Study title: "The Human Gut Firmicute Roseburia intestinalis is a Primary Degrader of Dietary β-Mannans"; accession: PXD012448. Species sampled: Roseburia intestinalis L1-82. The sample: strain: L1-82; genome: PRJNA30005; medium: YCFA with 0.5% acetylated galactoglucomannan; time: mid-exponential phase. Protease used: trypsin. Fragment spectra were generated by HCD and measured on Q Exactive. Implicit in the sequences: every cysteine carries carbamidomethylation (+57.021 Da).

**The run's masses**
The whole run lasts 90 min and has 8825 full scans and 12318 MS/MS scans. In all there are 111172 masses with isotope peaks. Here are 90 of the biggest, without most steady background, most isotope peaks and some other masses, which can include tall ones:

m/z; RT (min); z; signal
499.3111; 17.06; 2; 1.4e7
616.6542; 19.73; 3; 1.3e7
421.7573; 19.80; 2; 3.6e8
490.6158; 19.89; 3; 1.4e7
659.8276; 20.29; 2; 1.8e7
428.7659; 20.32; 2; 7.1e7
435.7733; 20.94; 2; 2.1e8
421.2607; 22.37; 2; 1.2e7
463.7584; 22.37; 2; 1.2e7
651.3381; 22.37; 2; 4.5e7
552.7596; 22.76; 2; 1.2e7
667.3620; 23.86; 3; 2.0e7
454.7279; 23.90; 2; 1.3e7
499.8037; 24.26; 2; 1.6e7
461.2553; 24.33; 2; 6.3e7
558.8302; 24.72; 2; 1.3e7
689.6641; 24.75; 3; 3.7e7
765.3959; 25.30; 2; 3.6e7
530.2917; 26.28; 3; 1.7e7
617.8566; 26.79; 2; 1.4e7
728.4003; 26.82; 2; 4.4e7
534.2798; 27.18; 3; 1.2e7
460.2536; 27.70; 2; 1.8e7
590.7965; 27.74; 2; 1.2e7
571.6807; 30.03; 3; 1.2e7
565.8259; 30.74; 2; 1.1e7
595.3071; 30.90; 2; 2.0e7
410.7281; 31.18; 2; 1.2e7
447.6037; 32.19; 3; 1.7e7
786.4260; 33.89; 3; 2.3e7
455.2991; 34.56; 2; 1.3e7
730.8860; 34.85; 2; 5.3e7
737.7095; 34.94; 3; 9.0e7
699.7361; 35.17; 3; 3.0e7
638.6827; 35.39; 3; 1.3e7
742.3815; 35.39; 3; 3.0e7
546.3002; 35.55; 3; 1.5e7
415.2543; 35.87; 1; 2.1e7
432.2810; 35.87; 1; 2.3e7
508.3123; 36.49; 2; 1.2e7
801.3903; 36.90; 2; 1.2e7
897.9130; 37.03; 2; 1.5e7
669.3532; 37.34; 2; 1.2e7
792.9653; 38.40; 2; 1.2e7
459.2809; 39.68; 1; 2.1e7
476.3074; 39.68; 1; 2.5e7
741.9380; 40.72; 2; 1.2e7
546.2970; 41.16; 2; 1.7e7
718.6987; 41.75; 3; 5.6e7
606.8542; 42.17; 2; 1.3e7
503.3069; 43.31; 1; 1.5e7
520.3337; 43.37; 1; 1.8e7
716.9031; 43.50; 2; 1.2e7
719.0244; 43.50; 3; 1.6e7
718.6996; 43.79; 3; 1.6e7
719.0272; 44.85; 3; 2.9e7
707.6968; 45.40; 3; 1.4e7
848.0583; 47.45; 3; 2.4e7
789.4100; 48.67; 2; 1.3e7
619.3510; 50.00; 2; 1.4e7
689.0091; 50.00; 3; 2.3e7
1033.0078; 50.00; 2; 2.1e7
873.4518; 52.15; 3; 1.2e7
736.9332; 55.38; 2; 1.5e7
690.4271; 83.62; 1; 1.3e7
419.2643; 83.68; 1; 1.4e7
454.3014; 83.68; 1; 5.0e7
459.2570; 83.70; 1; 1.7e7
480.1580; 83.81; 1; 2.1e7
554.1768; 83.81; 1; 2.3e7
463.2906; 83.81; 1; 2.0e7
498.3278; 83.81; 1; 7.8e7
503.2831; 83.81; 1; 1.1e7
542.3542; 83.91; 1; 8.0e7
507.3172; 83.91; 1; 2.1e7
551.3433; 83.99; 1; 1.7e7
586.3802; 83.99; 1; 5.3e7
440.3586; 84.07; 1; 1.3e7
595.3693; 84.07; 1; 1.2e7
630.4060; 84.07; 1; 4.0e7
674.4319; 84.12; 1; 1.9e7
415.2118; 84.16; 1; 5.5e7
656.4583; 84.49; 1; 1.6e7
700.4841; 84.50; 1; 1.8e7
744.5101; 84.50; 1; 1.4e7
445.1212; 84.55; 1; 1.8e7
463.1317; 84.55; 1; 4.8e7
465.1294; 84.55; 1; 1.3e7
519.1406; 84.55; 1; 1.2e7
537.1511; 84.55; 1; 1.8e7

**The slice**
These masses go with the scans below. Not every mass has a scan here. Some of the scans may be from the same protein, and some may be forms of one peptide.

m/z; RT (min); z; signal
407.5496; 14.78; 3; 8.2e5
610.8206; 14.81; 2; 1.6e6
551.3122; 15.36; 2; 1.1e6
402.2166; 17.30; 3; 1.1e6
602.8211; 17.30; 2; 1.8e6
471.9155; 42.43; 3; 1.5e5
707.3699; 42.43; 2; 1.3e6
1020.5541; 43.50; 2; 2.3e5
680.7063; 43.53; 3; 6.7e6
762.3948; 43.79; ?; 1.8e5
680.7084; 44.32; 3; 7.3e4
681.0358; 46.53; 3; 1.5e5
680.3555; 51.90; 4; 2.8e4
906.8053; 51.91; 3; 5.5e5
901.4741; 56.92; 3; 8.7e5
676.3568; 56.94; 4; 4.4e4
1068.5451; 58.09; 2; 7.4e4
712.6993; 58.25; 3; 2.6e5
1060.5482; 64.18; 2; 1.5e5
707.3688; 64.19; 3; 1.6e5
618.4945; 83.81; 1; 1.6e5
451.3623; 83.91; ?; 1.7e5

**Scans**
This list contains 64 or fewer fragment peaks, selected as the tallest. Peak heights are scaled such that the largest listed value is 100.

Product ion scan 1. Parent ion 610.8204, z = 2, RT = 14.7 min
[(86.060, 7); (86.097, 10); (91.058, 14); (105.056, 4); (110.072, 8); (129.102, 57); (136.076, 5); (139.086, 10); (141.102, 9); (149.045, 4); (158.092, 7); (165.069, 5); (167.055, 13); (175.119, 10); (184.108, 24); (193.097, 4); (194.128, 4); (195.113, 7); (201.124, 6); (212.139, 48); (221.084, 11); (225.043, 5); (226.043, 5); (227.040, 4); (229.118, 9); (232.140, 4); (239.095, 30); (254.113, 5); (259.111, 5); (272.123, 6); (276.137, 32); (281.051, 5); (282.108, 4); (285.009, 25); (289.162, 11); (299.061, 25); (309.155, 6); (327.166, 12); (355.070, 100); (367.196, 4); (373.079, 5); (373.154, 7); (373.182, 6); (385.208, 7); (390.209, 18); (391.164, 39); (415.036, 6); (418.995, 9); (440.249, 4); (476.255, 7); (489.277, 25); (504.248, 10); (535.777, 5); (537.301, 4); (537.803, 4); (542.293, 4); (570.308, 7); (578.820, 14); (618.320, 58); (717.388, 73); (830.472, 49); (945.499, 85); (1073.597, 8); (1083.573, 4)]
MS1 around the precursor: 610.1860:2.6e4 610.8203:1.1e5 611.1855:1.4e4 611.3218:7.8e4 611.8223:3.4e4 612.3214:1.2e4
Proposed sequence: M[Oxidation]KDIVEVTGGR, secure, 99%
From: Small ribosomal subunit protein uS4 (rpsD, C7GCX6)
Peak labels:
86.10	imm L/I
158.09	y1-NH3
175.12	y1
201.12	internal VT
212.14	b2-CH4SO
229.12	internal DI
232.14	y2
259.11	b2-NH3
276.14	b2
289.16	y3
327.17	b3-CH4SO
373.15	b3-H2O
373.18	y4-NH3
390.21	y4
391.16	b3
440.25	b4-CH4SO
476.26	a4
489.28	y5
504.25	b4
537.30	y10++
537.80	y10++ M+1
578.82	prec-CH4SO++
618.32	y6
717.39	y7
830.47	y8
945.50	y9
1073.60	y10

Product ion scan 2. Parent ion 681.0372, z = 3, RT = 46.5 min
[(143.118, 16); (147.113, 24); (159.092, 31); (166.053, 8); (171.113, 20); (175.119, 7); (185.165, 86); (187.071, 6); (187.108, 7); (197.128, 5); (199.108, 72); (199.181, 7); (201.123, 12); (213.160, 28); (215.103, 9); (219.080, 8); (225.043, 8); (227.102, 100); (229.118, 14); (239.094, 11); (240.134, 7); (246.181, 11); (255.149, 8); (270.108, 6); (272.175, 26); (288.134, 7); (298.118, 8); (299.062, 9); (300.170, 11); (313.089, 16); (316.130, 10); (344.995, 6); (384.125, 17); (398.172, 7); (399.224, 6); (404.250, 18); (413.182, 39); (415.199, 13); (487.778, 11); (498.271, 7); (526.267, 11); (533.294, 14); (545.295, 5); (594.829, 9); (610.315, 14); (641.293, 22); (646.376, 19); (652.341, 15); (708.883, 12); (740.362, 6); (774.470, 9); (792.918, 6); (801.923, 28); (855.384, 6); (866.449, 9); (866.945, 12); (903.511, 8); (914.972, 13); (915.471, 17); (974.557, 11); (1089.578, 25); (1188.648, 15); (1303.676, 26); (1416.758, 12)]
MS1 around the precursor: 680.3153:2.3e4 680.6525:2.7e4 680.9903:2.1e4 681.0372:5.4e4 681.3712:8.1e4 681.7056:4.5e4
Proposed sequence: LVPEWLDVDAEKLQ[Deamidated]GTVK, secure, 99%
From: Small ribosomal subunit protein uS4 (rpsD, C7GCX6)
Peak labels:
147.11	y1
159.09	imm W
185.17	a2
187.07	internal DA
187.11	internal DV-CO
197.13	internal VP
199.11	internal PE-CO
201.12	internal TV
213.16	b2
215.10	internal DV
227.10	internal PE
229.12	internal LD
246.18	y2
272.18	internal WL-CO
288.13	internal EW-CO
298.12	internal EW-H2O
300.17	internal WL
316.13	internal EW
404.25	y4
413.18	internal PEW
415.20	internal WLD
487.78	y9++
526.27	internal PEWL
533.29	y5
545.30	y10++
594.83	y11++
610.32	y16+++
641.29	internal PEWLD
646.38	y6
652.34	y12++
708.88	y13++
740.36	internal PEWLDV
774.47	y7
792.92	y14-H2O++
801.92	y14++
866.45	y15++
866.95	y15++ M+1
903.51	y8
914.97	y16++
915.47	y16++ M+1
974.56	y9
1089.58	y10
1188.65	y11
1303.68	y12
1416.76	y13

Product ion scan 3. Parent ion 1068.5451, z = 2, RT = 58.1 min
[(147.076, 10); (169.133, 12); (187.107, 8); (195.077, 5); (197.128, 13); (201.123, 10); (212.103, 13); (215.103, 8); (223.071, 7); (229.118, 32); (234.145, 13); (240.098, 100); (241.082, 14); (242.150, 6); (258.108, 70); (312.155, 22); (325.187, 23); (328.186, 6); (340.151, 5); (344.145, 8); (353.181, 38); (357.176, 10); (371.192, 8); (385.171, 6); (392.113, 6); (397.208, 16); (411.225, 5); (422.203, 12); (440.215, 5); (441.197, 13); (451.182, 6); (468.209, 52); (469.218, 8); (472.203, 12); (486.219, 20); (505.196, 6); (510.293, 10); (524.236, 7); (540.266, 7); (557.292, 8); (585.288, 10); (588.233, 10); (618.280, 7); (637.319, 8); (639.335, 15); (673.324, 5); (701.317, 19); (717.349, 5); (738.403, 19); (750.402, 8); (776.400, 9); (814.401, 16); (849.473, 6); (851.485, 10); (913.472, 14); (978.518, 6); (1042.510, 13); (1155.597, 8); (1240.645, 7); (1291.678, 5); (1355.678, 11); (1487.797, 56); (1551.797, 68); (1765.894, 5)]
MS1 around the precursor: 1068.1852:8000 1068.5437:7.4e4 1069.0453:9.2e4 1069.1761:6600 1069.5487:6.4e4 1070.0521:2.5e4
Proposed sequence: EQIDVPVDEM[Oxidation]LIVELYSK, secure, 99%
From: Small ribosomal subunit protein uS4 (rpsD, C7GCX6)
Peak labels:
169.13	internal VP-CO
187.11	internal DV-CO
197.13	internal VP
201.12	internal ID-CO
215.10	internal DV
229.12	internal ID
234.15	y2
240.10	b2-H2O
241.08	b2-NH3
242.15	internal QI
258.11	b2
312.16	internal DVP
328.19	internal IDV
344.15	internal VDE
353.18	b3-H2O
357.18	internal QID
371.19	b3
392.11	internal DEM[Oxidation]
397.21	y3
411.23	internal DVPV
441.20	internal PVDE
468.21	b4-H2O
486.22	b4
505.20	internal DEM[Oxidation]L
510.29	y4
557.29	a5
585.29	b5
588.23	internal PVDEM[Oxidation]
639.34	y5
701.32	internal PVDEM[Oxidation]L
738.40	y6
776.40	y13++
851.49	y7
1240.65	y10
1291.68	y11-CH4SO
1355.68	y11
1487.80	y13-CH4SO
1551.80	y13
1765.89	y15

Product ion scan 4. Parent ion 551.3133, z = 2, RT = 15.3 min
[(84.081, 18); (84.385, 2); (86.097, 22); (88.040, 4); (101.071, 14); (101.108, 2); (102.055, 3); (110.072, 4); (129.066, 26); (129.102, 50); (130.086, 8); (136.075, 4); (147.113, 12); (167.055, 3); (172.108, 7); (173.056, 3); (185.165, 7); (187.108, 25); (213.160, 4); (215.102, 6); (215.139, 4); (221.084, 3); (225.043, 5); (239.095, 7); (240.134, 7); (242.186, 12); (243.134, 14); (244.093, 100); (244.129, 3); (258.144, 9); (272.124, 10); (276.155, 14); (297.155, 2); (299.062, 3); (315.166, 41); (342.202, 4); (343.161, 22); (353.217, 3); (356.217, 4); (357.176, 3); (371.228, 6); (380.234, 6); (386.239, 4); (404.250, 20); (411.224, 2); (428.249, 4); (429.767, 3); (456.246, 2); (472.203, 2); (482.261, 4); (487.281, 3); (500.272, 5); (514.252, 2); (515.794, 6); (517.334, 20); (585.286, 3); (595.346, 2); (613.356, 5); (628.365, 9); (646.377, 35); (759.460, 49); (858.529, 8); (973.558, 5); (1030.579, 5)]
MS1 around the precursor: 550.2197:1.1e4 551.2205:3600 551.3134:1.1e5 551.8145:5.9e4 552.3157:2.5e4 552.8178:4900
Proposed sequence: AGDVIEIKEK, secure, 99%
From: Small ribosomal subunit protein uS4 (rpsD, C7GCX6)
Peak labels:
84.08	imm K-NH3
86.10	imm L/I
88.04	imm D
101.07	a2
101.11	imm K
102.06	imm E
129.07	b2
129.10	y1-H2O
130.09	y1-NH3
147.11	y1
173.06	internal GD
185.17	internal VI-CO
187.11	internal DV-CO
213.16	internal VI
215.10	internal DV
215.14	internal IE-CO
242.19	internal IK
243.13	internal IE
244.09	b3
258.14	y2-H2O
272.12	internal GDV
276.16	y2
315.17	a4
342.20	internal VIE
343.16	b4
356.22	internal IEI
371.23	y6-H2O++
380.23	y6++
386.24	y3-H2O
404.25	y3
428.25	a5
429.77	y7++
456.25	b5
487.28	y8++
500.27	internal EIKE
515.79	y9++
517.33	y4
585.29	b6
628.37	y5-H2O
646.38	y5
759.46	y6
858.53	y7
973.56	y8
1030.58	y9

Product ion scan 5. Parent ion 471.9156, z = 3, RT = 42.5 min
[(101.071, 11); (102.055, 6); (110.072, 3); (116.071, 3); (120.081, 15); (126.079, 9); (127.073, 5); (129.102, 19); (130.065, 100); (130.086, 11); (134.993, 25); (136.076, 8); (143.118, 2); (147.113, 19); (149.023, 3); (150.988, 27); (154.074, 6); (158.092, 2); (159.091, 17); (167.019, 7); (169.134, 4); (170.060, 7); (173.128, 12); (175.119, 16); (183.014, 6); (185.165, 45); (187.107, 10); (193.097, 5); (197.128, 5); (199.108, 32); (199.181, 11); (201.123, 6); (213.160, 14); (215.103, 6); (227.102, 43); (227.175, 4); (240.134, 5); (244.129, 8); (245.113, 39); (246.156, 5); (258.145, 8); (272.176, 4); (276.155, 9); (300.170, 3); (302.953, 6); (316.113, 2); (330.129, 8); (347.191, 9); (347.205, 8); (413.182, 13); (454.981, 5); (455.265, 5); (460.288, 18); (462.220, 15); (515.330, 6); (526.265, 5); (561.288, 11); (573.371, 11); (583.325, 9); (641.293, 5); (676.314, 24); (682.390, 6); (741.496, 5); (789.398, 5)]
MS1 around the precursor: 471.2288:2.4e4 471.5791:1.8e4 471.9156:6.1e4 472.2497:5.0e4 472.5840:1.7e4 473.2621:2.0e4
Relative to scan 2, this peptide measures about 627.36 Da lighter. Shared peaks include that scan's b2 and y1. Moved by the same mass: scan 2's y9 to 347.19 (y3 here), y10 to 462.22 (y4 here), y11 to 561.29 (y5 here), y12 to 676.31 (y6 here), y13 to 789.40 (y7 here).
Proposed sequence: LVPEWLDVDAEK, secure, 99%
From: Small ribosomal subunit protein uS4 (rpsD, C7GCX6)
Peak labels:
102.06	imm E
129.10	y1-H2O
130.09	y1-NH3
147.11	y1
159.09	imm W
185.17	a2
213.16	b2
258.15	y2-H2O
276.16	y2
316.11	internal DAE
330.13	internal DVD
347.19	y3
413.18	internal PEW
462.22	y4
526.27	internal PEWL
561.29	y5
641.29	internal PEWLD
676.31	y6
789.40	y7

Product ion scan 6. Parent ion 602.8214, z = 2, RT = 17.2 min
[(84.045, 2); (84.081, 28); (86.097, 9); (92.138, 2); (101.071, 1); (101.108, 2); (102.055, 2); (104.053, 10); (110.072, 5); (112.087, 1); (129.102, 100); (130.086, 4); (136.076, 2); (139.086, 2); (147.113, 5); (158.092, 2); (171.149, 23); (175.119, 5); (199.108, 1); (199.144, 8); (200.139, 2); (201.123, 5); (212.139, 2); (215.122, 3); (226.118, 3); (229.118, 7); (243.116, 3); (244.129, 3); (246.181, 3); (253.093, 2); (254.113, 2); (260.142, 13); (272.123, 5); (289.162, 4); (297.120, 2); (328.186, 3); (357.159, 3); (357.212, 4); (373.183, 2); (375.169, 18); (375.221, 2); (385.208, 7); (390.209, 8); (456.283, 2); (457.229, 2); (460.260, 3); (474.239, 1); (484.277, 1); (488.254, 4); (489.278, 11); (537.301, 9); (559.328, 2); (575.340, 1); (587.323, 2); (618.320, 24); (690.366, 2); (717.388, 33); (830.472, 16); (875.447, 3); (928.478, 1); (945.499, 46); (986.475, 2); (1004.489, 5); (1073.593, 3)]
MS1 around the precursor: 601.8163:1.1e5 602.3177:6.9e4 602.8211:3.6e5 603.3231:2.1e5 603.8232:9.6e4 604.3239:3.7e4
Against scan 1, this peptide measures about 16.00 Da lighter. Shared peaks include that scan's y4, y5, y6, y7, y8, y9, y10 and y10++. Shifted by that mass: that scan's b2 to 260.14, b3 to 375.17, b4 to 488.25.
Proposed sequence: MKDIVEVTGGR, secure, 99%
From: Small ribosomal subunit protein uS4 (rpsD, C7GCX6)
Peak labels:
84.05	imm E-H2O
84.08	imm K-NH3
86.10	imm L/I
101.11	imm K
102.06	imm E
104.05	imm M
112.09	imm R-NH3
158.09	y1-NH3
175.12	y1
201.12	internal VT
229.12	internal DI
243.12	b2-NH3
244.13	internal KD
260.14	b2
289.16	y3
328.19	internal DIV
357.16	b3-H2O
357.21	internal KDI
373.18	y4-NH3
375.17	b3
390.21	y4
456.28	internal KDIV
457.23	internal DIVE
460.26	a4
488.25	b4
489.28	y5
537.30	y10++
559.33	a5
587.32	b5
618.32	y6
717.39	y7
830.47	y8
928.48	y9-NH3
945.50	y9
1073.59	y10

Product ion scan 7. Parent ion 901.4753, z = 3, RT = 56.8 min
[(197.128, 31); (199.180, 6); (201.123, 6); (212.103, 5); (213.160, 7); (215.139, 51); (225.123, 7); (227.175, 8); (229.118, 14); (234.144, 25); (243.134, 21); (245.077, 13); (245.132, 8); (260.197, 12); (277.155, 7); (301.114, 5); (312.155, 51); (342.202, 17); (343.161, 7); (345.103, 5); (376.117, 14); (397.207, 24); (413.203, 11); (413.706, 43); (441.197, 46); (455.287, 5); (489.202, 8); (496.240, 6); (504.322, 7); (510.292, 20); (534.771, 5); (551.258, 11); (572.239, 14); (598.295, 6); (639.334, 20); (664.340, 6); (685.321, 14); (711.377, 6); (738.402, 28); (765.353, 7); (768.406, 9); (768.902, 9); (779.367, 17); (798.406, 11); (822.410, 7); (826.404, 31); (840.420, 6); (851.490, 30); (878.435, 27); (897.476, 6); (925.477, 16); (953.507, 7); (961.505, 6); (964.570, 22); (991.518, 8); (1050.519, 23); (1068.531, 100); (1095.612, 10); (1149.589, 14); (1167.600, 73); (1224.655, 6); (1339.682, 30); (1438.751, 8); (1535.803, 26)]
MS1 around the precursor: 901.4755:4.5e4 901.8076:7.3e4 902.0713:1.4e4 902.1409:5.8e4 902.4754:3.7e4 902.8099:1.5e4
Against scan 3, the neutral mass is about 566.33 Da heavier. Shared peaks include that scan's y2, y3, y4, y5, y6 and y7.
Proposed sequence: ELPSREQIDVPVDEMLIVELYSK, secure, 99%
From: Small ribosomal subunit protein uS4 (rpsD, C7GCX6)
Peak labels:
197.13	internal VP
199.18	internal LI-CO
201.12	internal ID-CO
213.16	internal IV
215.14	a2
225.12	b2-H2O
227.18	internal LI
229.12	internal ID
234.14	y2
243.13	b2
245.08	internal DE
245.13	internal ML
277.16	internal LY
312.16	internal DVP
342.20	internal IVE
376.12	internal DEM
397.21	y3
441.20	internal PVDE
455.29	internal LIVE
489.20	internal DEML
510.29	y4
534.77	b9++
572.24	internal PVDEM
598.30	internal PSREQ
639.33	y5
685.32	internal PVDEML
711.38	internal PSREQI
738.40	y6
768.41	y13++
768.90	y13++ M+1
822.41	b7-H2O
840.42	b7
851.49	y7
953.51	b8
964.57	y8
1050.52	b9-H2O
1068.53	b9
1095.61	y9
1149.59	b10-H2O
1167.60	b10
1224.66	y10
1339.68	y11
1438.75	y12
1535.80	y13

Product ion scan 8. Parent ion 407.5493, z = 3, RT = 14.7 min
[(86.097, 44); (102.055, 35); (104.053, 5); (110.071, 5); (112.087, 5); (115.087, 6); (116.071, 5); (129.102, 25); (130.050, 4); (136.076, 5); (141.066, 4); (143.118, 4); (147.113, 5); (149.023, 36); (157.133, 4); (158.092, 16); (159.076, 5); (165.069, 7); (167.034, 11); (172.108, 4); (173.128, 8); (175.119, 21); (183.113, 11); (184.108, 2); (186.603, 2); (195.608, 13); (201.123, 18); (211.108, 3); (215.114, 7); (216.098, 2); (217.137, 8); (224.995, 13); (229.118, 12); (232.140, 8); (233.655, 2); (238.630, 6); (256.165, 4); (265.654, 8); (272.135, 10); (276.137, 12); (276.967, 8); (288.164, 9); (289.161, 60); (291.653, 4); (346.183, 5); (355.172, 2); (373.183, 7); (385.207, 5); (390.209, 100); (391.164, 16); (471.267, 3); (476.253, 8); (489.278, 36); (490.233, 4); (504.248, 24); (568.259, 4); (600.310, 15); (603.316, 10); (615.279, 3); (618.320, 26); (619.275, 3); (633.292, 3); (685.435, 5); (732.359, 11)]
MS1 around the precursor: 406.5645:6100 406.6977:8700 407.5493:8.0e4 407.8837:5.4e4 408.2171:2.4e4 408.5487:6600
Same neutral mass as scan 1, at another charge and at about the same time. The peaks in common include that scan's b3, b4, y1, y2, y3, y4, y5 and y6.
Proposed sequence: M[Oxidation]KDIVEVTGGR, secure, 98%
From: Small ribosomal subunit protein uS4 (rpsD, C7GCX6)
Peak labels:
86.10	imm L/I
102.06	imm E
104.05	imm M
112.09	imm R-NH3
141.07	internal TG-H2O
158.09	y1-NH3
159.08	internal TG
173.13	internal VT-CO
175.12	y1
183.11	internal VT-H2O
186.60	y4-H2O++
195.61	y4++
201.12	internal VT
215.11	y2-NH3
216.10	internal TGG
229.12	internal DI
232.14	y2
272.14	y3-NH3
276.14	b2
289.16	y3
373.18	y4-NH3
390.21	y4
391.16	b3
471.27	y5-H2O
476.25	a4
489.28	y5
504.25	b4
600.31	y6-H2O
603.32	b5
618.32	y6
732.36	b6

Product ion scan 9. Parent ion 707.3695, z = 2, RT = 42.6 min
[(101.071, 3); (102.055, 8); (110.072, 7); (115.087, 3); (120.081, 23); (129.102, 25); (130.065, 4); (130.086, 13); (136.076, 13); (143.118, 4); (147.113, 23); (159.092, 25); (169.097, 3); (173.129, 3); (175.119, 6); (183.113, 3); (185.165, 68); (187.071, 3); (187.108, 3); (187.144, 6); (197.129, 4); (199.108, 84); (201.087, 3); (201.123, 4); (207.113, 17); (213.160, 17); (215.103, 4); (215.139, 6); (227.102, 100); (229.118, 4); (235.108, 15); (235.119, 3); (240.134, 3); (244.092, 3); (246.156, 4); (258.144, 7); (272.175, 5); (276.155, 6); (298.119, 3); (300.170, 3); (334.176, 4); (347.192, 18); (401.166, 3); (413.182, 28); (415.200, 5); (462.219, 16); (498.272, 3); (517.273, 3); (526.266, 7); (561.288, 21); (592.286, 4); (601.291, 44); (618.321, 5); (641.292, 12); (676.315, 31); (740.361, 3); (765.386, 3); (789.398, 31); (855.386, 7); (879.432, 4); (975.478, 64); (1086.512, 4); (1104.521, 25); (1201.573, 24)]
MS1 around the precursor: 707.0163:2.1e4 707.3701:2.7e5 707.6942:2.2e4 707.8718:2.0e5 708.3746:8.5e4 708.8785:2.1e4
The same neutral mass as scan 5, in a different charge state and at about the same time. Shared peaks include that scan's b2, y1, y2, y3, y4, y5, y6 and y7.
Proposed sequence: LVPEWLDVDAEK, secure, 99%
From: Small ribosomal subunit protein uS4 (rpsD, C7GCX6)
Peak labels:
102.06	imm E
129.10	y1-H2O
130.09	y1-NH3
147.11	y1
159.09	imm W
185.17	a2
187.07	internal DA
187.11	internal DV-CO
197.13	internal VP
199.11	internal PE-CO
201.09	internal AE
201.12	internal LD-CO
213.16	b2
215.10	internal DV
227.10	internal PE
229.12	internal LD
258.14	y2-H2O
272.18	internal WL-CO
276.16	y2
300.17	internal WL
347.19	y3
401.17	internal DVDA
413.18	internal PEW
415.20	internal WLD
462.22	y4
526.27	internal PEWL
561.29	y5
592.29	y10-H2O++
601.29	y10++
641.29	internal PEWLD
676.32	y6
740.36	internal PEWLDV
789.40	y7
975.48	y8
1086.51	y9-H2O
1104.52	y9
1201.57	y10

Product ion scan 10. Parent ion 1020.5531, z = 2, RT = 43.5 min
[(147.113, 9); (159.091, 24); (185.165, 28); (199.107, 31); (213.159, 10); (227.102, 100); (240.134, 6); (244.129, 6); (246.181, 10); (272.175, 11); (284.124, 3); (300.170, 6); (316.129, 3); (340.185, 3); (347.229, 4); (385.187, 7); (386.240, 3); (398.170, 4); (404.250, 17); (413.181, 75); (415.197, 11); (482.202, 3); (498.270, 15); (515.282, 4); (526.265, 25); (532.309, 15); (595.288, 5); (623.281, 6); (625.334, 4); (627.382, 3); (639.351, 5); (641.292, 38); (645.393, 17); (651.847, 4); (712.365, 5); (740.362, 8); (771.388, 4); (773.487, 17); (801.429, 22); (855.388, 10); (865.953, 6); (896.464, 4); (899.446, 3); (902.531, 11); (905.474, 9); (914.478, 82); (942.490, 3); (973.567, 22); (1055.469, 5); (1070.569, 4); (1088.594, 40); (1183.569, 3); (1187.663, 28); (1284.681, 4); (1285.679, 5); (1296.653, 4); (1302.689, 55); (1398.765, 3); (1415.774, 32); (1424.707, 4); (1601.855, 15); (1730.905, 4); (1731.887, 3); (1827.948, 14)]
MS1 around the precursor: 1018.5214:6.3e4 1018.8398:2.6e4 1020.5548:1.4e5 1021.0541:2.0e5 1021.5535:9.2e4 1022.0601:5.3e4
Compared with scan 2, this peptide measures about 1.00 Da lighter. Shared peaks include that scan's b2, y1, y2 and y4. Moved by the same mass: that scan's y5 to 532.31, y6 to 645.39, y7 to 773.49, y8 to 902.53, y9 to 973.57.
Proposed sequence: LVPEWLDVDAEKLQGTVK, secure, 99%
From: Small ribosomal subunit protein uS4 (rpsD, C7GCX6)
Peak labels:
147.11	y1
159.09	imm W
185.17	a2
199.11	internal PE-CO
213.16	b2
227.10	internal PE
246.18	y2
272.18	internal WL-CO
300.17	internal WL
316.13	internal EW
347.23	y3
386.24	y4-H2O
404.25	y4
413.18	internal PEW
415.20	internal WLD
515.28	y5-NH3
526.27	internal PEWL
532.31	y5
625.33	b5
627.38	y6-H2O
641.29	internal PEWLD
645.39	y6
651.85	y12++
740.36	internal PEWLDV
773.49	y7
801.43	y14++
865.95	y15++
902.53	y8
905.47	y16-H2O++
914.48	y16++
973.57	y9
1088.59	y10
1187.66	y11
1284.68	y12-H2O
1285.68	y12-H2O M+1
1302.69	y12
1415.77	y13
1601.86	y14
1730.91	y15
1827.95	y16

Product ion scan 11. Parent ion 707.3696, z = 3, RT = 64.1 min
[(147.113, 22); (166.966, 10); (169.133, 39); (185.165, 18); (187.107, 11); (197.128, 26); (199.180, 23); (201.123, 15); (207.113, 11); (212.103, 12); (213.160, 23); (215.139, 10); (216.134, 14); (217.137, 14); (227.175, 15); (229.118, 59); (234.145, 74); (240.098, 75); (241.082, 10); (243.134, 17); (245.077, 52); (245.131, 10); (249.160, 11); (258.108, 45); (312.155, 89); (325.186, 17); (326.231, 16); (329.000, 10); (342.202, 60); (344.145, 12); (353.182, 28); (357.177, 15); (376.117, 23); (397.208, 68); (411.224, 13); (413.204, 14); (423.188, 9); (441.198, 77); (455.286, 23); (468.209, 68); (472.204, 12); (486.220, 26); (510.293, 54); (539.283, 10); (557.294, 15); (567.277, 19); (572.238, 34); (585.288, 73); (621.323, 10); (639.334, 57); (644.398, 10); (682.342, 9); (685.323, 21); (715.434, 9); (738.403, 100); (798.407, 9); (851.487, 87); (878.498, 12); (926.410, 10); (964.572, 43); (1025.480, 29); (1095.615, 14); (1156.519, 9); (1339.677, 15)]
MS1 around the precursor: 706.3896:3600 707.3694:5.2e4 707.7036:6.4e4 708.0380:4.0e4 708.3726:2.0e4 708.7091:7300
Against scan 3, the neutral mass is about 15.99 Da lighter. Shared peaks include scan 3's b4, b5, y2, y3, y4, y5, y6 and y7. Moved by the same mass: that scan's y11 to 1339.68.
Proposed sequence: EQIDVPVDEMLIVELYSK, secure, 99%
From: Small ribosomal subunit protein uS4 (rpsD, C7GCX6)
Peak labels:
147.11	y1
169.13	internal VP-CO
185.17	internal IV-CO
197.13	internal VP
199.18	internal LI-CO
201.12	internal ID-CO
213.16	internal IV
215.14	internal EL-CO
216.13	y2-H2O
217.14	internal ML-CO
227.18	internal LI
229.12	internal ID
234.15	y2
240.10	b2-H2O
241.08	b2-NH3
243.13	internal EL
245.08	internal DE
245.13	internal ML
258.11	b2
312.16	internal DVP
342.20	internal IVE
344.15	internal VDE
353.18	b3-H2O
357.18	internal QID
376.12	internal DEM
397.21	y3
411.22	internal DVPV
441.20	internal PVDE
455.29	internal LIVE
468.21	b4-H2O
486.22	b4
510.29	y4
557.29	a5
567.28	b5-H2O
572.24	internal PVDEM
585.29	b5
621.32	y5-H2O
639.33	y5
682.34	b6
685.32	internal PVDEML
738.40	y6
851.49	y7
964.57	y8
1025.48	b9
1095.62	y9
1156.52	b10
1339.68	y11

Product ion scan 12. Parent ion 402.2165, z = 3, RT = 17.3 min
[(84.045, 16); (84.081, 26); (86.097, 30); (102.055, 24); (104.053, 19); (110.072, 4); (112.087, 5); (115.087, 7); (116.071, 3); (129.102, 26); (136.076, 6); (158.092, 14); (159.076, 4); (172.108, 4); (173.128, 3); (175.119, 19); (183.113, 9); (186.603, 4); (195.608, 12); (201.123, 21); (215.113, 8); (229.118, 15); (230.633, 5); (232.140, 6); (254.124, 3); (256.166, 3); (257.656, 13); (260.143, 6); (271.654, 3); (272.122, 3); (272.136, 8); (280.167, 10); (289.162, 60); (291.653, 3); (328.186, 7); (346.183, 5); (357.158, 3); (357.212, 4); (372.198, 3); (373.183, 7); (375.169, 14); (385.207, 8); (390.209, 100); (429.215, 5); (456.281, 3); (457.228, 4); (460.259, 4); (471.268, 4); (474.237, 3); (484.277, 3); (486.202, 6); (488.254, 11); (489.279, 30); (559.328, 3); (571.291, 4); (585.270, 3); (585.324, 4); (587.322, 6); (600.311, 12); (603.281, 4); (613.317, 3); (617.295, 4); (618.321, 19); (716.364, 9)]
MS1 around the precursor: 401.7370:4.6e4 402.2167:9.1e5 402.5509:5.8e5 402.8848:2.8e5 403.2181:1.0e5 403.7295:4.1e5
The same neutral mass as scan 6, in a different charge state and at about the same time. Shared peaks include that scan's b3, b4, b5, y1, y3, y4, y5 and y6.
Proposed sequence: MKDIVEVTGGR, secure, 98%
From: Small ribosomal subunit protein uS4 (rpsD, C7GCX6)
Peak labels:
84.05	imm E-H2O
84.08	imm K-NH3
86.10	imm L/I
102.06	imm E
104.05	imm M
112.09	imm R-NH3
158.09	y1-NH3
159.08	internal TG
173.13	internal VT-CO
175.12	y1
183.11	internal VT-H2O
186.60	y4-H2O++
195.61	y4++
201.12	internal VT
215.11	y2-NH3
229.12	internal DI
232.14	y2
260.14	b2
272.14	y3-NH3
289.16	y3
328.19	internal DIV
357.16	b3-H2O
357.21	internal KDI
372.20	y4-H2O
373.18	y4-NH3
375.17	b3
390.21	y4
456.28	internal KDIV
457.23	internal DIVE
460.26	a4
471.27	y5-H2O
488.25	b4
489.28	y5
559.33	a5
587.32	b5
600.31	y6-H2O
618.32	y6
716.36	b6

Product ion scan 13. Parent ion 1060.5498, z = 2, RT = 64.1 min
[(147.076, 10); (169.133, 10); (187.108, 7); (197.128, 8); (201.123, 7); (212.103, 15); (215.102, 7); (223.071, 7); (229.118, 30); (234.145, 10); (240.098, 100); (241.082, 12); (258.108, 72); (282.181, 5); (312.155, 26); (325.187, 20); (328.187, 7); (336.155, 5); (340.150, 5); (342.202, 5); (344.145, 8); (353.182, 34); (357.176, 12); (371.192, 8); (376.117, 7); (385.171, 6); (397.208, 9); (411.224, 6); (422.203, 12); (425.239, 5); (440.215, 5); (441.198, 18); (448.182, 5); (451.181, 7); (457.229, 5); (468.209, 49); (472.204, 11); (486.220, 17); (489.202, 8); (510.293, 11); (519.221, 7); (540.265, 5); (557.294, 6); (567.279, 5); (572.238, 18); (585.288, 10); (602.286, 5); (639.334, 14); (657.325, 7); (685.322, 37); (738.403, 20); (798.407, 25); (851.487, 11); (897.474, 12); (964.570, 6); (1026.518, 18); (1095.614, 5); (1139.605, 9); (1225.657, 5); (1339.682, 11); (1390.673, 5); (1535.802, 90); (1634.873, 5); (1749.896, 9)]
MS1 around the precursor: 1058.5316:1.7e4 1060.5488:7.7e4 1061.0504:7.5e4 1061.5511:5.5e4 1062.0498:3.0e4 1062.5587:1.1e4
The same neutral mass as scan 11, at another charge and at about the same time. The peaks in common include scan 11's y3, y4, y5, y6, y7, y8, y9 and y11.
Proposed sequence: EQIDVPVDEMLIVELYSK, secure, 99%
From: Small ribosomal subunit protein uS4 (rpsD, C7GCX6)
Peak labels:
169.13	internal VP-CO
187.11	internal DV-CO
197.13	internal VP
201.12	internal ID-CO
215.10	internal DV
229.12	internal ID
234.15	y2
240.10	b2-H2O
241.08	b2-NH3
258.11	b2
312.16	internal DVP
328.19	internal IDV
342.20	internal IVE
344.15	internal VDE
353.18	b3-H2O
357.18	internal QID
371.19	b3
376.12	internal DEM
397.21	y3
411.22	internal DVPV
425.24	internal IDVP
441.20	internal PVDE
468.21	b4-H2O
486.22	b4
489.20	internal DEML
510.29	y4
557.29	a5
567.28	b5-H2O
572.24	internal PVDEM
585.29	b5
639.33	y5
685.32	internal PVDEML
738.40	y6
851.49	y7
964.57	y8
1095.61	y9
1339.68	y11
1535.80	y13
1634.87	y14
1749.90	y15

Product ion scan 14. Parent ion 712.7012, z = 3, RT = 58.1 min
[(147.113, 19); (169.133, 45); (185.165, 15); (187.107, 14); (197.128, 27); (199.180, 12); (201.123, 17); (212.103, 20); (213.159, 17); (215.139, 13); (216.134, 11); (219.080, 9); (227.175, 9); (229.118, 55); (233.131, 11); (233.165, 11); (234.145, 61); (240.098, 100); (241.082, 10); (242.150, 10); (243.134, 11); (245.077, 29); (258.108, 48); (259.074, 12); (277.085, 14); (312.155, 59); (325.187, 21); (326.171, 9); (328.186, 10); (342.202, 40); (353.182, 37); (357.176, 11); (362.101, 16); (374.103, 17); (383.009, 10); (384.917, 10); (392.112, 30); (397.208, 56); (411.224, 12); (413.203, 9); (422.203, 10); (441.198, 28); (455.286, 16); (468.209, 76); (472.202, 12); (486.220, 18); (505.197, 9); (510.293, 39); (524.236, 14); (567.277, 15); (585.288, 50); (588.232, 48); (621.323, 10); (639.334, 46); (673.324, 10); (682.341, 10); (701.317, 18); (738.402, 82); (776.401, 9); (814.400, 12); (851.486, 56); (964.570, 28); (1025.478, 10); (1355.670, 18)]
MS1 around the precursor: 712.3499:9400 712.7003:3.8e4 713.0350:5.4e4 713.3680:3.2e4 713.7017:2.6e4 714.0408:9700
The same neutral mass as scan 3, in a different charge state and at about the same time. Recurring here: scan 3's y2, y3, y4, y5, y6, y7, y11 and y13++.
Proposed sequence: EQIDVPVDEM[Oxidation]LIVELYSK, secure, 99%
From: Small ribosomal subunit protein uS4 (rpsD, C7GCX6)
Peak labels:
147.11	y1
169.13	internal VP-CO
185.17	internal IV-CO
197.13	internal VP
199.18	internal LI-CO
201.12	internal ID-CO
213.16	internal IV
215.14	internal EL-CO
216.13	y2-H2O
227.18	internal LI
229.12	internal ID
234.15	y2
240.10	b2-H2O
241.08	b2-NH3
242.15	internal QI
243.13	internal EL
245.08	internal DE
258.11	b2
259.07	internal EM[Oxidation]-H2O
277.09	internal EM[Oxidation]
312.16	internal DVP
328.19	internal IDV
342.20	internal IVE
353.18	b3-H2O
357.18	internal QID
374.10	internal DEM[Oxidation]-H2O
392.11	internal DEM[Oxidation]
397.21	y3
411.22	internal DVPV
441.20	internal PVDE
455.29	internal LIVE
468.21	b4-H2O
486.22	b4
505.20	internal DEM[Oxidation]L
510.29	y4
567.28	b5-H2O
585.29	b5
588.23	internal PVDEM[Oxidation]
621.32	y5-H2O
639.33	y5
682.34	b6
701.32	internal PVDEM[Oxidation]L
738.40	y6
776.40	y13++
851.49	y7
964.57	y8
1025.48	b9
1355.67	y11

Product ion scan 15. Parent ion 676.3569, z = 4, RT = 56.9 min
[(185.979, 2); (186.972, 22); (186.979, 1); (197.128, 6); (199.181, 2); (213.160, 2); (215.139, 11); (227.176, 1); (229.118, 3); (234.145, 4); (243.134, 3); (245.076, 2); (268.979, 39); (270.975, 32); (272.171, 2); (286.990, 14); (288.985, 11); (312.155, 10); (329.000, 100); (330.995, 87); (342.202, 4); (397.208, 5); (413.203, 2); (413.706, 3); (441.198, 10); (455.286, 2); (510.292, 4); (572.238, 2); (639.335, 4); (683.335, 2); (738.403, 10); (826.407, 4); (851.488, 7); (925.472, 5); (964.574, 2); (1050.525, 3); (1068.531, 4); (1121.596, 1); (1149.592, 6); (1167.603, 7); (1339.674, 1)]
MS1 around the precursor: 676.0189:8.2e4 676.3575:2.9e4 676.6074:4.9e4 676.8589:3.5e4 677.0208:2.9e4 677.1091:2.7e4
The same neutral mass as scan 7, at another charge and at about the same time. Shared peaks include that scan's y2, y3, y4, y5, y6, y7, y8 and y11.
Proposed sequence: ELPSREQIDVPVDEMLIVELYSK, secure, 99%
From: Small ribosomal subunit protein uS4 (rpsD, C7GCX6)
Peak labels:
215.14	a2
234.15	y2
243.13	b2
397.21	y3
510.29	y4
639.34	y5
738.40	y6
851.49	y7
964.57	y8
1050.53	b9-H2O
1068.53	b9
1149.59	b10-H2O
1167.60	b10
1339.67	y11

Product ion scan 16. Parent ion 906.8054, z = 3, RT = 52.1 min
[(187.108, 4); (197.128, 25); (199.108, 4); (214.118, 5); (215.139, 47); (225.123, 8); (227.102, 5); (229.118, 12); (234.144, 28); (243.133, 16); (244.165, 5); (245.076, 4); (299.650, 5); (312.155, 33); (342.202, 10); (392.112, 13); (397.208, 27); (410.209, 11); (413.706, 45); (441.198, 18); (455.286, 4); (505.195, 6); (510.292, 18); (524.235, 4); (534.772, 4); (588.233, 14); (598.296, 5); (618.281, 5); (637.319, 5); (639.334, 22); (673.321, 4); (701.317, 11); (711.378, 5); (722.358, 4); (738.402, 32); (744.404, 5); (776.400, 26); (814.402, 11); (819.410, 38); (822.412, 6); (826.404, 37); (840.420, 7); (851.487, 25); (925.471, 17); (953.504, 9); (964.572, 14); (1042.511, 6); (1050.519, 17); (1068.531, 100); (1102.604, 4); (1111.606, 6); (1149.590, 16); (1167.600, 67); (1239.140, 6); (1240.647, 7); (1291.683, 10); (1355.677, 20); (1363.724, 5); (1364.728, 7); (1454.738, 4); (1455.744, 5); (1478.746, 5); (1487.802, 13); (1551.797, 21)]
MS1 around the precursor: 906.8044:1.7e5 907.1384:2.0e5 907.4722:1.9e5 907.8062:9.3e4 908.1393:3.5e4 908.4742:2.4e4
Relative to scan 7, this peptide measures about 15.99 Da heavier. Shared peaks include scan 7's b10, y2, y3, y4, y5, y6, y7 and y8. Moved by the same mass: that scan's y9 to 1111.61, y10 to 1240.65, y11 to 1355.68, y12 to 1454.74, y13 to 1551.80.
Proposed sequence: ELPSREQIDVPVDEM[Oxidation]LIVELYSK, secure, 99%
From: Small ribosomal subunit protein uS4 (rpsD, C7GCX6)
Peak labels:
197.13	internal VP
199.11	y3++
215.14	a2
225.12	b2-H2O
229.12	internal ID
234.14	y2
243.13	b2
245.08	internal DE
312.16	internal DVP
342.20	internal IVE
392.11	internal DEM[Oxidation]
397.21	y3
441.20	internal PVDE
455.29	internal LIVE
505.20	internal DEM[Oxidation]L
510.29	y4
534.77	b9++
588.23	internal PVDEM[Oxidation]
598.30	internal PSREQ
639.33	y5
701.32	internal PVDEM[Oxidation]L
711.38	internal PSREQI
738.40	y6
744.40	y13-CH4SO++
776.40	y13++
822.41	b7-H2O
840.42	b7
851.49	y7
953.50	b8
964.57	y8
1050.52	b9-H2O
1068.53	b9
1111.61	y9
1149.59	b10-H2O
1167.60	b10
1240.65	y10
1291.68	y11-CH4SO
1355.68	y11
1363.72	b12
1364.73	b12 M+1
1454.74	y12
1455.74	y12 M+1
1478.75	b13
1487.80	y13-CH4SO
1551.80	y13

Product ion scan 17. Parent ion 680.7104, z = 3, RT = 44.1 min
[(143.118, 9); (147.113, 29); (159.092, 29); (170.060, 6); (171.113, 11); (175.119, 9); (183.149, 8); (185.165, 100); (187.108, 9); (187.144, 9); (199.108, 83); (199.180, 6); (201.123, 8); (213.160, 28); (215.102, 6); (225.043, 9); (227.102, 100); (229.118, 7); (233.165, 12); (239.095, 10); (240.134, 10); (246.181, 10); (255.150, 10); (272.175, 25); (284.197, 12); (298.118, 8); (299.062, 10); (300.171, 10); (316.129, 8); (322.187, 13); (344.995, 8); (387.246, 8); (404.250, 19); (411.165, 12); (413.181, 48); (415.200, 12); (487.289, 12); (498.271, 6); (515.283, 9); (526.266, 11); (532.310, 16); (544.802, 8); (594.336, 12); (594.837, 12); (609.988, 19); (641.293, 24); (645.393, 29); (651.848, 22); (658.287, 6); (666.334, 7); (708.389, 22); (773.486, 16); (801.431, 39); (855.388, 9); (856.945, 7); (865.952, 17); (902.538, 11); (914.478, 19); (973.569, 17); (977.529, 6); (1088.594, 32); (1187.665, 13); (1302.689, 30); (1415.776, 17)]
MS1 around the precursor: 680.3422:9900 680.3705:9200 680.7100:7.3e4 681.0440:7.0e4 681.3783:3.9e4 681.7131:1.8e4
The same neutral mass as scan 10, at another charge. Shared peaks include that scan's y10, y11, y12, y12++, y13, y14++, y15++ and y16++.
Proposed sequence: LVPEWLDVDAEKLQGTVK, secure, 99%
From: Small ribosomal subunit protein uS4 (rpsD, C7GCX6)
Peak labels:
147.11	y1
159.09	imm W
185.17	a2
187.11	internal DV-CO
199.11	internal PE-CO
201.12	internal TV
213.16	b2
215.10	internal DV
227.10	internal PE
229.12	internal LD
246.18	y2
272.18	internal WL-CO
298.12	internal EW-H2O
300.17	internal WL
316.13	internal EW
387.25	y7++
404.25	y4
413.18	internal PEW
415.20	internal WLD
487.29	y9++
515.28	y5-NH3
526.27	internal PEWL
532.31	y5
544.80	y10++
594.34	y11++
594.84	y11++ M+1
609.99	y16+++
641.29	internal PEWLD
645.39	y6
651.85	y12++
708.39	y13++
773.49	y7
801.43	y14++
856.95	y15-H2O++
865.95	y15++
902.54	y8
914.48	y16++
973.57	y9
1088.59	y10
1187.67	y11
1302.69	y12
1415.78	y13

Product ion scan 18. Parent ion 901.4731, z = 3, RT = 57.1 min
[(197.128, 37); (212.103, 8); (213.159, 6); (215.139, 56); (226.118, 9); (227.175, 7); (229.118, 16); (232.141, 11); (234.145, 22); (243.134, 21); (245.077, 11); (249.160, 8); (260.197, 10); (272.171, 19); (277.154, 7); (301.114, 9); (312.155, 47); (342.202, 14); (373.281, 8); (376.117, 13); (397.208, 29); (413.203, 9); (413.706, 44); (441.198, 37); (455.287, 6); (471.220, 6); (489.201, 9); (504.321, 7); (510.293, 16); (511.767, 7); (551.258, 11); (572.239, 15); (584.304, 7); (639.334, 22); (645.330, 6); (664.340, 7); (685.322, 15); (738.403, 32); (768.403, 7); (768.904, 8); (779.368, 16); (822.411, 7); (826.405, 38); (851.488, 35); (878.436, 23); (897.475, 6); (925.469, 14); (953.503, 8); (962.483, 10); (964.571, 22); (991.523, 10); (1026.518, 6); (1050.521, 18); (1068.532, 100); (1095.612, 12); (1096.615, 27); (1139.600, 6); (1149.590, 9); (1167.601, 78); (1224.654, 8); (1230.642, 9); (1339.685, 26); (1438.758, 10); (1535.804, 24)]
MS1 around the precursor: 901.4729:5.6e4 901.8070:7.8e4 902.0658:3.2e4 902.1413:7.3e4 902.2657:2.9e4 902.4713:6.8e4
The same neutral mass as scan 15, at another charge and at about the same time. Recurring here: that scan's y2, y3, y4, y5, y6, y7, y8 and y11.
Proposed sequence: ELPSREQIDVPVDEMLIVELYSK, secure, 99%
From: Small ribosomal subunit protein uS4 (rpsD, C7GCX6)
Peak labels:
197.13	internal VP
213.16	internal IV
215.14	a2
227.18	internal LI
229.12	internal ID
234.15	y2
243.13	b2
245.08	internal DE
249.16	internal LY-CO
277.15	internal LY
312.16	internal DVP
342.20	internal IVE
376.12	internal DEM
397.21	y3
441.20	internal PVDE
455.29	internal LIVE
489.20	internal DEML
510.29	y4
572.24	internal PVDEM
584.30	b10++
639.33	y5
685.32	internal PVDEML
738.40	y6
768.40	y13++
768.90	y13++ M+1
822.41	b7-H2O
851.49	y7
953.50	b8
964.57	y8
1050.52	b9-H2O
1068.53	b9
1095.61	y9
1139.60	a10
1149.59	b10-H2O
1167.60	b10
1224.65	y10
1230.64	y21++
1339.69	y11
1438.76	y12
1535.80	y13

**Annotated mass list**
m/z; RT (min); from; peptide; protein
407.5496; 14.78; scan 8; M[Oxidation]KDIVEVTGGR; rpsD
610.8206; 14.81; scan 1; M[Oxidation]KDIVEVTGGR; rpsD
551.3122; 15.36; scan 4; AGDVIEIKEK; rpsD
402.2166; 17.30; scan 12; MKDIVEVTGGR; rpsD
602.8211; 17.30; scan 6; MKDIVEVTGGR; rpsD
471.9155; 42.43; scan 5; LVPEWLDVDAEK; rpsD
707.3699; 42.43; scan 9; LVPEWLDVDAEK; rpsD
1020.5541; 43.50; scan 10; LVPEWLDVDAEKLQGTVK; rpsD
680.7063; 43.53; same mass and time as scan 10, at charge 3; LVPEWLDVDAEKLQGTVK; rpsD
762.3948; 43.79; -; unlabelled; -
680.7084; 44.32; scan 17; LVPEWLDVDAEKLQGTVK; rpsD
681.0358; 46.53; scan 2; LVPEWLDVDAEKLQ[Deamidated]GTVK; rpsD
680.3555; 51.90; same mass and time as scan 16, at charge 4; ELPSREQIDVPVDEM[Oxidation]LIVELYSK; rpsD
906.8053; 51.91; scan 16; ELPSREQIDVPVDEM[Oxidation]LIVELYSK; rpsD
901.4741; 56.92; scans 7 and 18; ELPSREQIDVPVDEMLIVELYSK; rpsD
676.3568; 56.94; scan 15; ELPSREQIDVPVDEMLIVELYSK; rpsD
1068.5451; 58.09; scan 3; EQIDVPVDEM[Oxidation]LIVELYSK; rpsD
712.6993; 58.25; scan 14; EQIDVPVDEM[Oxidation]LIVELYSK; rpsD
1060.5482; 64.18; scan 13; EQIDVPVDEMLIVELYSK; rpsD
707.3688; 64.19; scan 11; EQIDVPVDEMLIVELYSK; rpsD
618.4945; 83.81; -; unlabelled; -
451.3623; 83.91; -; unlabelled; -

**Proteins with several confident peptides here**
- Scans 1, 2, 3, 4, 5, 6, 7, 8, 9, 10, 11, 12, 13, 14, 15, 16, 17 and 18: 6 peptides of Small ribosomal subunit protein uS4 (rpsD, C7GCX6). These scans cover residues 130-139 and 146-197 of its 197 residues.